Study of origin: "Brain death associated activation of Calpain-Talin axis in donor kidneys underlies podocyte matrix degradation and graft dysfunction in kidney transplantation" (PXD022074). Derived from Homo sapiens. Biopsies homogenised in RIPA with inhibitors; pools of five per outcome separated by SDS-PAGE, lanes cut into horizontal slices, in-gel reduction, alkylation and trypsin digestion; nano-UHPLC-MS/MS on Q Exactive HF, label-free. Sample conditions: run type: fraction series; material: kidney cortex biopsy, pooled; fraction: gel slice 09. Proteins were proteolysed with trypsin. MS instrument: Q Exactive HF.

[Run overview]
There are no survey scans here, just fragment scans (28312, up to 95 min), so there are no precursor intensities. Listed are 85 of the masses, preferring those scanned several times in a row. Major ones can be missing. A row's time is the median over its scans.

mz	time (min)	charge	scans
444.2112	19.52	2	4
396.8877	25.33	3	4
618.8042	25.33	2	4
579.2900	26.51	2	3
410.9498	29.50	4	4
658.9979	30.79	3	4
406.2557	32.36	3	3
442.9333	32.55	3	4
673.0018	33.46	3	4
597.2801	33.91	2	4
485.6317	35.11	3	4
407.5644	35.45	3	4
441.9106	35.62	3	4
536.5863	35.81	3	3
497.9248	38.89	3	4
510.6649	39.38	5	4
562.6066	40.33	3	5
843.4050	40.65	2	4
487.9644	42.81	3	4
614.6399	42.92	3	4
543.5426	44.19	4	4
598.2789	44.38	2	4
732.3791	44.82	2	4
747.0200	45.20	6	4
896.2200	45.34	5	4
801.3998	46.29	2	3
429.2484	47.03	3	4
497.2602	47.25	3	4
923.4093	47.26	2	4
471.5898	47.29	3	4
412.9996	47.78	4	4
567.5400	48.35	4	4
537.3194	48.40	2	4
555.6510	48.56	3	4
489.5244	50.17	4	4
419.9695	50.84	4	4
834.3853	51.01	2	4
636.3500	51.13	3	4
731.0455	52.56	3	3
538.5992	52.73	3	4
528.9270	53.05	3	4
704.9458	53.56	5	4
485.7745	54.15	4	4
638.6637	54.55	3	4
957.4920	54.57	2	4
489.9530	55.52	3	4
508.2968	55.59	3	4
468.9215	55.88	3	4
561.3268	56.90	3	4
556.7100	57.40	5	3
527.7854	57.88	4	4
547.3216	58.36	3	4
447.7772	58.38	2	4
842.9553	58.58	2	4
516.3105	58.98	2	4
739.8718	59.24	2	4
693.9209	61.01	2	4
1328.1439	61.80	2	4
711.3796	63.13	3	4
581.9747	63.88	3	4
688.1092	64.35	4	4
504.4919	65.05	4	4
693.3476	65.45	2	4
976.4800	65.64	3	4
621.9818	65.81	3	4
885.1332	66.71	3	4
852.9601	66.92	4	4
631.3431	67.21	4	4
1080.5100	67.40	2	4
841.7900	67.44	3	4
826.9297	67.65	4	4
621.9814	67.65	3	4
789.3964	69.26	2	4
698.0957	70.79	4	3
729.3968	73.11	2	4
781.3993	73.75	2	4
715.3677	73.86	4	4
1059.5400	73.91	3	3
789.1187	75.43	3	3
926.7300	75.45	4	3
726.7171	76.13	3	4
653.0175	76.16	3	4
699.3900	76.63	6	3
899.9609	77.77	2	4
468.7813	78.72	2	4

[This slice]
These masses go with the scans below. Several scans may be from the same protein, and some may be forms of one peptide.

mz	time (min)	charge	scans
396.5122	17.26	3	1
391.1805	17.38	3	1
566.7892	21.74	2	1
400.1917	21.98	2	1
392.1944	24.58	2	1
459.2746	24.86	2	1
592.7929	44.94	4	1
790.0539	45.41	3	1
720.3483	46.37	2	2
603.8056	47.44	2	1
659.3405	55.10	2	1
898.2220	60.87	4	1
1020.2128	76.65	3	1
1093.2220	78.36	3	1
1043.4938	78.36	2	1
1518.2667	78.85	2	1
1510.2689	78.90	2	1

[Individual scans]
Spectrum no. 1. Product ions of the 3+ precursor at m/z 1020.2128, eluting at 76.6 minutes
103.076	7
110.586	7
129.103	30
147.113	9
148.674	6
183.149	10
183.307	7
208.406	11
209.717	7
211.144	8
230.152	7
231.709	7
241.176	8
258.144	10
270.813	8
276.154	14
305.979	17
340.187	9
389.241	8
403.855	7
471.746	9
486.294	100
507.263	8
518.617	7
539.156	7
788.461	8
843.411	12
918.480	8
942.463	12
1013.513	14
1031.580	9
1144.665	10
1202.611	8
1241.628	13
Sequence: VRGDVGMAGVAIDTVEDTKILFDGIPLEK
Reliability: 90%
Fragment ions:
147.113  y1+
276.154  y2+
389.241  y3+
486.294  y4+
918.480  y8+
1031.580  y9+
1144.665  y10+
843.411  b9+
471.746  b10++
1013.513  b11+
507.263  b11++
1241.628  b13+
129.103  y1-H2O+
258.144  y2-H2O+
183.149  IP-CO internal
211.144  IP internal
340.187  PLE internal

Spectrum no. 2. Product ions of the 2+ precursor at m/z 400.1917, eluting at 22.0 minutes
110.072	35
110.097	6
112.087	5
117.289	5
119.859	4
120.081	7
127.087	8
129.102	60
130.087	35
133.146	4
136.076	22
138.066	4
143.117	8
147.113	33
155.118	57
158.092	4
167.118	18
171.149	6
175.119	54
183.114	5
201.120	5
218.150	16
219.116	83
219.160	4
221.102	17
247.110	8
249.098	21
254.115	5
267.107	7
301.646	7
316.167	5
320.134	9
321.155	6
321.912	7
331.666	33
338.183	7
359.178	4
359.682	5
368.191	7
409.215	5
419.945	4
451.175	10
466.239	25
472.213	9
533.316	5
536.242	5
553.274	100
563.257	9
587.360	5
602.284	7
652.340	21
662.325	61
Sequence: M(ox)VSGAYR
Reliability: 99%
Fragment ions:
175.119  y1+
338.183  y2+
409.215  y3+
466.239  y4+
553.274  y5+
652.340  y6+
247.110  b2+
158.092  y1-NH3+
321.155  y2-NH3+
536.242  y5-NH3+
183.114  b2-CH4SO+
219.116  a2+
368.191  precursor-CH4SO++
112.087  imm. R-NH3
136.076  imm. Y

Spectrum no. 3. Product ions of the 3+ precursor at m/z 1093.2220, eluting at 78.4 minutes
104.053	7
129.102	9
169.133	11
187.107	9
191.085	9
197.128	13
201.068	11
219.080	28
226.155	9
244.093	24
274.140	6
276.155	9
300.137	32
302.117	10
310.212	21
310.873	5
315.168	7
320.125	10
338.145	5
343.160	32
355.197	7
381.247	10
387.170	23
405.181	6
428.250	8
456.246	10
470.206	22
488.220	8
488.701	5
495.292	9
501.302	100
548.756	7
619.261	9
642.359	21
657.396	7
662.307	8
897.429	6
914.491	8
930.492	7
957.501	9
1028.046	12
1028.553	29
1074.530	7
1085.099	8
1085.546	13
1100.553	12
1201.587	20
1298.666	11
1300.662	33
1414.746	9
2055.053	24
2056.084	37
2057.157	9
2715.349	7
Sequence: MSVSMTMNGAVIPVLAN(deam)FIVTGEEQGVPKEK
Reliability: 65%
Other contenders: anything else, probability 35%
Fragment ions:
276.155  y2+
501.302  y4+
657.396  y6+
914.491  y8+
1100.553  y10+
1201.587  y11+
1300.662  y12+
930.492  y17++
2056.084  y19+
1028.553  y19++
1085.099  y20++
219.080  b2+
405.181  b4+
129.102  y1-H2O+
201.068  b2-H2O+
300.137  b3-H2O+
387.170  b4-H2O+
619.261  b6-H2O+
191.085  a2+
169.133  PV-CO internal
187.107  SV internal
197.128  PV internal
226.155  PK internal
274.140  SVS internal
302.117  SMT-H2O internal
310.212  VIP internal
320.125  SMT internal
355.197  PKE internal
381.247  AVIP internal
104.053  imm. M

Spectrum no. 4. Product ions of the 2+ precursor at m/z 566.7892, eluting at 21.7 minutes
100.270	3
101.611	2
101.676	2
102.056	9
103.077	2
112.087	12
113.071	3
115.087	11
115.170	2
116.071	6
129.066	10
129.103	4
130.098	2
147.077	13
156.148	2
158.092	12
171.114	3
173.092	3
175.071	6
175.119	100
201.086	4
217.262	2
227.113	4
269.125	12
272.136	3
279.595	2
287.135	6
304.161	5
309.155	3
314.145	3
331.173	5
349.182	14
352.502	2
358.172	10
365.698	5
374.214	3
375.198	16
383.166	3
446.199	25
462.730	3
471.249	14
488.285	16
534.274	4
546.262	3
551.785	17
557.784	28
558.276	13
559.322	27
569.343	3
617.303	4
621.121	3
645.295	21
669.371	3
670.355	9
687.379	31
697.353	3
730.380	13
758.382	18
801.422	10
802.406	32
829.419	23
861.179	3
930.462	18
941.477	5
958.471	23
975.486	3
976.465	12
Sequence: SSRDQALAER
Reliability: 99%
Fragment ions:
175.119  y1+
304.161  y2+
375.198  y3+
488.285  y4+
559.322  y5+
687.379  y6+
802.406  y7+
175.071  b2+
331.173  b3+
446.199  b4+
645.295  b6+
758.382  b7+
829.419  b8+
958.471  b9+
158.092  y1-NH3+
287.135  y2-NH3+
358.172  y3-NH3+
669.371  y6-H2O+
670.355  y6-NH3+
941.477  y8-NH3+
314.145  b3-NH3+
147.077  a2+
617.303  a6+
730.380  a7+
801.422  a8+
930.462  a9+
557.784  precursor-H2O++
558.276  precursor-NH3++
173.092  AE-CO internal
201.086  AE internal
272.136  RD internal
102.056  imm. E
112.087  imm. R-NH3

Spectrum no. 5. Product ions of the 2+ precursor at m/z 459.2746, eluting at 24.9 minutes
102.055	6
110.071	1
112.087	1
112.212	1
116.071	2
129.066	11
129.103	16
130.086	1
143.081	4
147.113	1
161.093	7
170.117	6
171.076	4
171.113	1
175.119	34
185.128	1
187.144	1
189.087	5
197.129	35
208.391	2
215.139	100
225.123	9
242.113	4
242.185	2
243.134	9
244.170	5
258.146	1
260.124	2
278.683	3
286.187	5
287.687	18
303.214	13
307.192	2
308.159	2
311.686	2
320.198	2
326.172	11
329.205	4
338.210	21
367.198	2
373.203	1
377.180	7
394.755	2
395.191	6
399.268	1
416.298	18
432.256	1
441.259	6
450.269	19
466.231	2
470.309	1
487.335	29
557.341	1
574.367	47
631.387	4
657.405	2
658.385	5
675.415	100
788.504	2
Sequence: EITSAIKR
Reliability: 99%
Fragment ions:
175.119  y1+
303.214  y2+
416.298  y3+
487.335  y4+
244.170  y4++
574.367  y5+
287.687  y5++
675.415  y6+
338.210  y6++
788.504  y7+
394.755  y7++
243.134  b2+
286.187  y2-NH3+
399.268  y3-NH3+
470.309  y4-NH3+
557.341  y5-NH3+
278.683  y5-H2O++
657.405  y6-H2O+
658.385  y6-NH3+
329.205  y6-H2O++
225.123  b2-H2O+
326.172  b3-H2O+
102.055  a1+
215.139  a2+
450.269  precursor-H2O++
161.093  TS-CO internal
171.076  TS-H2O internal
185.128  AI internal
189.087  TS internal
242.113  TSA-H2O internal
242.185  IK internal
260.124  TSA internal
112.087  imm. R-NH3

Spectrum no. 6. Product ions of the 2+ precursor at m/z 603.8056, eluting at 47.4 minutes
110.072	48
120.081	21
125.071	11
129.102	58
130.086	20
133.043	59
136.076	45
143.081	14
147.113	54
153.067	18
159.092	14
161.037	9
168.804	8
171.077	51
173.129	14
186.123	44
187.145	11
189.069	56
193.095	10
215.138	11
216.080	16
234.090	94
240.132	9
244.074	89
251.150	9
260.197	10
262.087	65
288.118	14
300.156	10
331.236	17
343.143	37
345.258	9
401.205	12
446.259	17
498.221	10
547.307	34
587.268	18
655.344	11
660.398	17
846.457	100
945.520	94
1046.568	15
Sequence: C(cam)TVGEITDALK
Reliability: 99%
Fragment ions:
147.113  y1+
260.197  y2+
331.236  y3+
446.259  y4+
547.307  y5+
660.398  y6+
846.457  y8+
945.520  y9+
1046.568  y10+
262.087  b2+
129.102  y1-H2O+
130.086  y1-NH3+
244.074  b2-H2O+
343.143  b3-H2O+
133.043  a1+
234.090  a2+
187.145  IT-CO internal
215.138  IT internal
288.118  TDA internal
300.156  GEI internal
401.205  GEIT internal

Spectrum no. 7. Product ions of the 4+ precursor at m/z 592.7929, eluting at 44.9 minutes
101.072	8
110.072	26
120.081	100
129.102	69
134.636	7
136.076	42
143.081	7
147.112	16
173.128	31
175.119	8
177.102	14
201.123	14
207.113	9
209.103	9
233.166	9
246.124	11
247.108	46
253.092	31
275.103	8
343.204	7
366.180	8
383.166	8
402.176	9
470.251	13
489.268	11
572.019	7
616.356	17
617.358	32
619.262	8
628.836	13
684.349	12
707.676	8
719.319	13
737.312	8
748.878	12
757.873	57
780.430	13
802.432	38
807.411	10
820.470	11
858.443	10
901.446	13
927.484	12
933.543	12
Sequence: QYAGFSTVEESNKFYKDNIK
Reliability: 90%
Fragment ions:
147.112  y1+
489.268  y4+
617.358  y5+
780.430  y6+
927.484  y7+
628.836  y10++
757.873  y12++
807.411  y13++
901.446  y15++
129.102  y1-H2O+
684.349  y11-H2O++
748.878  y12-H2O++
275.103  b2-NH3+
402.176  b4-H2O+
737.312  b7-H2O+
101.072  a1+
173.128  TV-CO internal
201.123  TV internal
120.081  imm. F
136.076  imm. Y

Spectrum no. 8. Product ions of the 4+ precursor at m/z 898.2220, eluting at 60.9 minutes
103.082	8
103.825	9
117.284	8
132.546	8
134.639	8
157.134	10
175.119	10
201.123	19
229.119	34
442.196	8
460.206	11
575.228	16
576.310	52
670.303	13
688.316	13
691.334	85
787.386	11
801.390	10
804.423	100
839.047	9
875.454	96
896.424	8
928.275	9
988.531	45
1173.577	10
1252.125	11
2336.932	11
Sequence: IDSGSEVIVGVNKYQLEKEDAVEVLAIDNTSVR
Reliability: 90%
Fragment ions:
175.119  y1+
576.310  y5+
691.334  y6+
804.423  y7+
875.454  y8+
988.531  y9+
229.119  b2+
460.206  b5+
688.316  b7+
801.390  b8+
1252.125  b23++
787.386  y7-NH3+
442.196  b5-H2O+
670.303  b7-H2O+
201.123  a2+

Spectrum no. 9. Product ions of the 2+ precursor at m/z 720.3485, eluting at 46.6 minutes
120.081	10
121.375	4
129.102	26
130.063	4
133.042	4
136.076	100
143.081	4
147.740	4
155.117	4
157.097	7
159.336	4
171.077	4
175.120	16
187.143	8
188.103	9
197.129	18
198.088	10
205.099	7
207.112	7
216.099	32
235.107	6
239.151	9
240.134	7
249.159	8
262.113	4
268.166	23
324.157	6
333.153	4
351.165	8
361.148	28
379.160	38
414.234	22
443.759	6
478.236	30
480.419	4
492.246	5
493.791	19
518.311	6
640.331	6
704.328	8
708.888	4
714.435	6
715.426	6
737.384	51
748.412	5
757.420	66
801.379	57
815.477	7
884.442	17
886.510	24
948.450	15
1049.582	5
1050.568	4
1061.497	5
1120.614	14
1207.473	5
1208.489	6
Sequence: NTYIFPPEPSM(ox)K
Reliability: 99%
Fragment ions:
478.236  y4+
704.328  y6+
801.379  y7+
948.450  y8+
216.099  b2+
379.160  b3+
492.246  b4+
129.102  y1-H2O+
414.234  y4-CH4SO+
640.331  y6-CH4SO+
737.384  y7-CH4SO+
198.088  b2-H2O+
361.148  b3-H2O+
188.103  a2+
351.165  a3+
324.157  PPE internal
120.081  imm. F
136.076  imm. Y

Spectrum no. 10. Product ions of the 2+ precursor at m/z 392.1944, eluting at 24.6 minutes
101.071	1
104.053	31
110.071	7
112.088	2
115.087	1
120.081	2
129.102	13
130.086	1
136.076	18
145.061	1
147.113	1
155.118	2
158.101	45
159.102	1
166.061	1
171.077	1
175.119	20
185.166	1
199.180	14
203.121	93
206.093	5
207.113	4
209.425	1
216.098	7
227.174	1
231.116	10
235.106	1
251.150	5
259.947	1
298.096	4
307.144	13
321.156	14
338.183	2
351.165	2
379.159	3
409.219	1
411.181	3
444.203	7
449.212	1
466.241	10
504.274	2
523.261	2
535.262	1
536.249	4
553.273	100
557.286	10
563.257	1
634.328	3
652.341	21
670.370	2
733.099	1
Against scan 2, this peptide measures about 15.99 Da lighter. Shared peaks include scan 2's y1+, y2+, y3+, y4+, y5+ and y6+. Shifted by that mass: scan 2's b2+ to 231.116.
Sequence: MVSGAYR
Reliability: 99%
Fragment ions:
175.119  y1+
338.183  y2+
409.219  y3+
466.241  y4+
553.273  y5+
652.341  y6+
231.116  b2+
321.156  y2-NH3+
449.212  y4-NH3+
535.262  y5-H2O+
536.249  y5-NH3+
634.328  y6-H2O+
203.121  a2+
145.061  SG internal
207.113  AY-CO internal
216.098  SGA internal
235.106  AY internal
379.159  SGAY internal
104.053  imm. M
112.088  imm. R-NH3
136.076  imm. Y

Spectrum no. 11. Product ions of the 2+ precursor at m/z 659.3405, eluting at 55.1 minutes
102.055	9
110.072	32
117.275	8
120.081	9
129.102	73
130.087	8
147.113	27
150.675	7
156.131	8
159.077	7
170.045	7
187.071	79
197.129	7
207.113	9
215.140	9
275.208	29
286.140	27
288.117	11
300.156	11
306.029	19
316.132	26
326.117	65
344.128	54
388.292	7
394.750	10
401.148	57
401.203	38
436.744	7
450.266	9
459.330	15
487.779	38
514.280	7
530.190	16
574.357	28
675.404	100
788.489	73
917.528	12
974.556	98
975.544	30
Sequence: C(pyrocam)TVGEITDALKK
Reliability: 70%
Other contenders: anything else, probability 30%
Fragment ions:
147.113  y1+
275.208  y2+
388.292  y3+
459.330  y4+
574.357  y5+
675.404  y6+
788.489  y7+
394.750  y7++
917.528  y8+
974.556  y9+
487.779  y9++
344.128  b3+
401.148  b4+
530.190  b5+
129.102  y1-H2O+
130.087  y1-NH3+
450.266  y8-H2O++
326.117  b3-H2O+
316.132  a3+
159.077  GE-CO internal
187.071  GE internal
197.129  IT-H2O internal
215.140  IT internal
286.140  VGE internal
288.117  TDA internal
300.156  GEI internal
401.203  GEIT internal
102.055  imm. E

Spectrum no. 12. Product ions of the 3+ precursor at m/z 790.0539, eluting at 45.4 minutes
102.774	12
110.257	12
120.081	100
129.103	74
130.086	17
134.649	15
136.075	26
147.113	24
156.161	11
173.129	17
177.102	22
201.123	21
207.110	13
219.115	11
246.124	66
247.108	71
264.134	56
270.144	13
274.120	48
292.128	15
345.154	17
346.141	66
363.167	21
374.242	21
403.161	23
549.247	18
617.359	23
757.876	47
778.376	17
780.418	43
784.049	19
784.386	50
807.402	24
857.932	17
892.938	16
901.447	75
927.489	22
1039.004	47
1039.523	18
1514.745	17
Same neutral mass as scan 7, in a different charge state and at about the same time. Shared peaks include that scan's y1+, y5+, y6+, y7+, y12++, y13++ and y15++.
Sequence: QYAGFSTVEESNKFYKDNIK
Reliability: 99%
Fragment ions:
147.113  y1+
374.242  y3+
617.359  y5+
780.418  y6+
927.489  y7+
1514.745  y12+
757.876  y12++
807.402  y13++
857.932  y14++
901.447  y15++
1039.004  y18++
292.128  b2+
363.167  b3+
129.103  y1-H2O+
130.086  y1-NH3+
892.938  y15-NH3++
274.120  b2-H2O+
345.154  b3-H2O+
346.141  b3-NH3+
403.161  b4-NH3+
549.247  b5-H2O+
264.134  a2+
784.049  precursor-H2O+++
784.386  precursor-NH3+++
173.129  TV-CO internal
201.123  TV internal
120.081  imm. F
136.075  imm. Y

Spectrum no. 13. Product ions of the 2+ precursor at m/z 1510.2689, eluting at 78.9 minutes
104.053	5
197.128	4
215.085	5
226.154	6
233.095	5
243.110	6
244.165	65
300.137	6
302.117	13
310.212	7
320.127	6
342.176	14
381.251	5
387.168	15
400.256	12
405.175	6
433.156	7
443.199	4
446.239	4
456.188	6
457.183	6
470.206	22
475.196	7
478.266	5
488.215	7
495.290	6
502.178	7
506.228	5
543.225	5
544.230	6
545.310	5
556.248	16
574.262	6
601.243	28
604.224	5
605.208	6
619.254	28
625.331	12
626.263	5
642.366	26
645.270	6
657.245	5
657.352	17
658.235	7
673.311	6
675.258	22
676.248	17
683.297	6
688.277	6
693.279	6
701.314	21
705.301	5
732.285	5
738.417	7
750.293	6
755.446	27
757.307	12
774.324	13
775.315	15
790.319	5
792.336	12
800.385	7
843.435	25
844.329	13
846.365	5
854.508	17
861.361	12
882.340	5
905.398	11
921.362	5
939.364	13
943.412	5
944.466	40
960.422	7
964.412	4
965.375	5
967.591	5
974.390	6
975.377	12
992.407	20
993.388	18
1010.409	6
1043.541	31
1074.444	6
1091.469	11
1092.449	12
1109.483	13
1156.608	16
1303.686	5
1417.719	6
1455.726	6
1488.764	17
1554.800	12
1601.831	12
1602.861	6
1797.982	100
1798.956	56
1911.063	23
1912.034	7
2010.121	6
Sequence: MSVSMTMNGAVIPVLANFIVTGEEQGVPK
Reliability: 98%
Fragment ions:
244.165  y2+
400.256  y4+
657.352  y6+
843.435  y8+
944.466  y9+
1043.541  y10+
1156.608  y11+
1303.686  y12+
1417.719  y13+
1488.764  y14+
1601.831  y15+
1797.982  y17+
1911.063  y18+
2010.121  y19+
405.175  b4+
882.340  b8+
939.364  b9+
1010.409  b10+
1109.483  b11+
226.154  y2-H2O+
300.137  b3-H2O+
387.168  b4-H2O+
619.254  b6-H2O+
750.293  b7-H2O+
921.362  b9-H2O+
992.407  b10-H2O+
993.388  b10-NH3+
1091.469  b11-H2O+
1092.449  b11-NH3+
197.128  PV internal
215.085  MT-H2O internal
233.095  MT internal
243.110  NGA internal
302.117  SMT-H2O internal
310.212  VIP internal
320.127  SMT internal
342.176  NGAV internal
381.251  AVIP internal
446.239  LANF internal
495.290  PVLAN internal
104.053  imm. M

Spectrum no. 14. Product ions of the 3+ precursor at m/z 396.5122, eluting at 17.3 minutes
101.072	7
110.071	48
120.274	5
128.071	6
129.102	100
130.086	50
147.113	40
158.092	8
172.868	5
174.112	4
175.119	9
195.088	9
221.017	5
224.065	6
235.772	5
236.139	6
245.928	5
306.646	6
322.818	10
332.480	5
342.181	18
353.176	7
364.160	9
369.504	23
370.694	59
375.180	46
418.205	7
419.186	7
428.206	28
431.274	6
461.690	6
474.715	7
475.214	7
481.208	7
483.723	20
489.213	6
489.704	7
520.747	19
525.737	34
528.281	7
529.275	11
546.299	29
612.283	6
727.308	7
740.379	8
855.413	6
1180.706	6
Sequence: M(ox)GQDGHDRGAK
Reliability: 99%
Fragment ions:
147.113  y1+
431.274  y4+
546.299  y5+
342.181  y6++
740.379  y7+
370.694  y7++
855.413  y8+
428.206  y8++
520.747  y10++
129.102  y1-H2O+
130.086  y1-NH3+
529.275  y5-NH3+
483.723  y9-NH3++
375.180  precursor-CH4SO+++
195.088  GH internal
101.072  imm. Q
110.071  imm. H

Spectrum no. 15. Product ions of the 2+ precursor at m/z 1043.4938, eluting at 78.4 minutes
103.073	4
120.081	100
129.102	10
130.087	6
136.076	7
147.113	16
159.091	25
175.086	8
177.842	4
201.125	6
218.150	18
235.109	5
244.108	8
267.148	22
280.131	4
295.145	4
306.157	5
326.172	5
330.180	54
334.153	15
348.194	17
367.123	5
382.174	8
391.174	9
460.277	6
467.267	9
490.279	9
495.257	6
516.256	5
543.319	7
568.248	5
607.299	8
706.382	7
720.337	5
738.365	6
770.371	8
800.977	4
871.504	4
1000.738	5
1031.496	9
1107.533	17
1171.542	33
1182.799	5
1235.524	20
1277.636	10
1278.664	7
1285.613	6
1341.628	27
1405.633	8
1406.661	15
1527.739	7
Sequence: LSFFWGIGM(ox)NFYM(ox)EIAK
Reliability: 99%
Fragment ions:
147.113  y1+
218.150  y2+
460.277  y4+
770.371  y6+
1031.496  y8+
516.256  y8++
1235.524  y10+
1405.633  y12+
201.125  b2+
348.194  b3+
495.257  b4+
738.365  b6+
129.102  y1-H2O+
130.087  y1-NH3+
706.382  y6-CH4SO+
1171.542  y10-CH4SO+
1527.739  y13-CH4SO+
330.180  b3-H2O+
720.337  b6-H2O+
467.267  a4+
235.109  SF internal
244.108  WG internal
267.148  FF-CO internal
295.145  FF internal
334.153  FW internal
382.174  SFF internal
391.174  FWG internal
120.081  imm. F
136.076  imm. Y
159.091  imm. W

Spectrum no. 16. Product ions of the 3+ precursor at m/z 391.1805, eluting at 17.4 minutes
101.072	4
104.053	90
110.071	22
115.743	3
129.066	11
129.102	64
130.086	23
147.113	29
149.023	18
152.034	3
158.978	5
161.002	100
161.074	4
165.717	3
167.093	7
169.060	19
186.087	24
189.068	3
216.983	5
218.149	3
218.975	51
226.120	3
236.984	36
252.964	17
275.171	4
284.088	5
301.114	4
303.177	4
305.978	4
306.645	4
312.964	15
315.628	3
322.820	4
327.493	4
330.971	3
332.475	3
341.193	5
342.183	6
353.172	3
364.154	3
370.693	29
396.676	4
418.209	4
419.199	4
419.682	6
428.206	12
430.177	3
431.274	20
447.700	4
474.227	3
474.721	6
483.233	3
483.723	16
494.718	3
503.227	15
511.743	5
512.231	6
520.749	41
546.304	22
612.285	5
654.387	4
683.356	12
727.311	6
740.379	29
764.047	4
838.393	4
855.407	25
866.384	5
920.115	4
Compared with scan 14, the neutral mass is about 16.00 Da lighter. The peaks in common include that scan's y4+, y5+, y6++, y7+, y7++, y8+, y8++ and y10++.
Sequence: MGQDGHDRGAK
Reliability: 99%
Fragment ions:
147.113  y1+
218.149  y2+
275.171  y3+
431.274  y4+
546.304  y5+
683.356  y6+
342.183  y6++
740.379  y7+
370.693  y7++
855.407  y8+
428.206  y8++
520.749  y10++
189.068  b2+
129.102  y1-H2O+
130.086  y1-NH3+
419.199  y8-H2O++
483.233  y9-H2O++
483.723  y9-NH3++
511.743  y10-H2O++
512.231  y10-NH3++
161.074  a2+
129.066  GA internal
186.087  GQ internal
301.114  GQD internal
101.072  imm. Q
104.053  imm. M
110.071  imm. H

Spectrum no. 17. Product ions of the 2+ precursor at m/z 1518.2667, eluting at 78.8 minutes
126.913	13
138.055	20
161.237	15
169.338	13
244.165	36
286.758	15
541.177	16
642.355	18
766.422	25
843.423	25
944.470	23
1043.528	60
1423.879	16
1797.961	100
Sequence: MSVSM(ox)TMNGAVIPVLANFIVTGEEQGVPK
Reliability: 20%
Other contenders: MSVSMTM(ox)NGAVIPVLANFIVTGEEQGVPK, probability 20%; M(ox)SVSMTMNGAVIPVLANFIVTGEEQGVPK, probability 20%; anything else, probability 40%
Fragment ions for the leading candidate:
244.165  y2+
843.423  y8+
944.470  y9+
1043.528  y10+
1797.961  y17+
642.355  PVLANF internal

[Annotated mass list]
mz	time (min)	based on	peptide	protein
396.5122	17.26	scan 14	M(ox)GQDGHDRGAK	MMUT
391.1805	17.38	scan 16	MGQDGHDRGAK	MMUT
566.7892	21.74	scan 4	SSRDQALAER	MMUT
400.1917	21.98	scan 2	M(ox)VSGAYR	MMUT
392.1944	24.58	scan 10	MVSGAYR	MMUT
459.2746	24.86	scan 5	EITSAIKR	MMUT
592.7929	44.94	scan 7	QYAGFSTVEESNKFYKDNIK	MMUT
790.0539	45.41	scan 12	QYAGFSTVEESNKFYKDNIK	MMUT
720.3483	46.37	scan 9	NTYIFPPEPSM(ox)K	MMUT
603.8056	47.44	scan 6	C(cam)TVGEITDALK	MMUT
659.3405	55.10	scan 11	C(pyrocam)TVGEITDALKK (uncertain)	MMUT, if the peptide is right
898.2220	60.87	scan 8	IDSGSEVIVGVNKYQLEKEDAVEVLAIDNTSVR	MMUT
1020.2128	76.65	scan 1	VRGDVGMAGVAIDTVEDTKILFDGIPLEK	MMUT
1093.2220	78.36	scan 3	MSVSMTMNGAVIPVLAN(deam)FIVTGEEQGVPKEK (uncertain)	MMUT, if the peptide is right
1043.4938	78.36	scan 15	LSFFWGIGM(ox)NFYM(ox)EIAK	MMUT
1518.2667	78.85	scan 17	MSVSM(ox)TMNGAVIPVLANFIVTGEEQGVPK (only a guess)	MMUT, if the peptide is right
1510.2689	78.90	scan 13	MSVSMTMNGAVIPVLANFIVTGEEQGVPK	MMUT

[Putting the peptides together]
- Scans 1, 2, 4, 5, 6, 7, 8, 9, 10, 12, 13, 14, 15 and 16: 11 peptides of Methylmalonyl-CoA mutase, mitochondrial (MMUT, P22033). These scans cover residues 109-128, 153-210, 229-240, 305-321, 479-511, 523-532, 560-570, 582-588, 596-603 and 622-632 of its 750 residues. Scans 3, 11 and 17 may belong here too.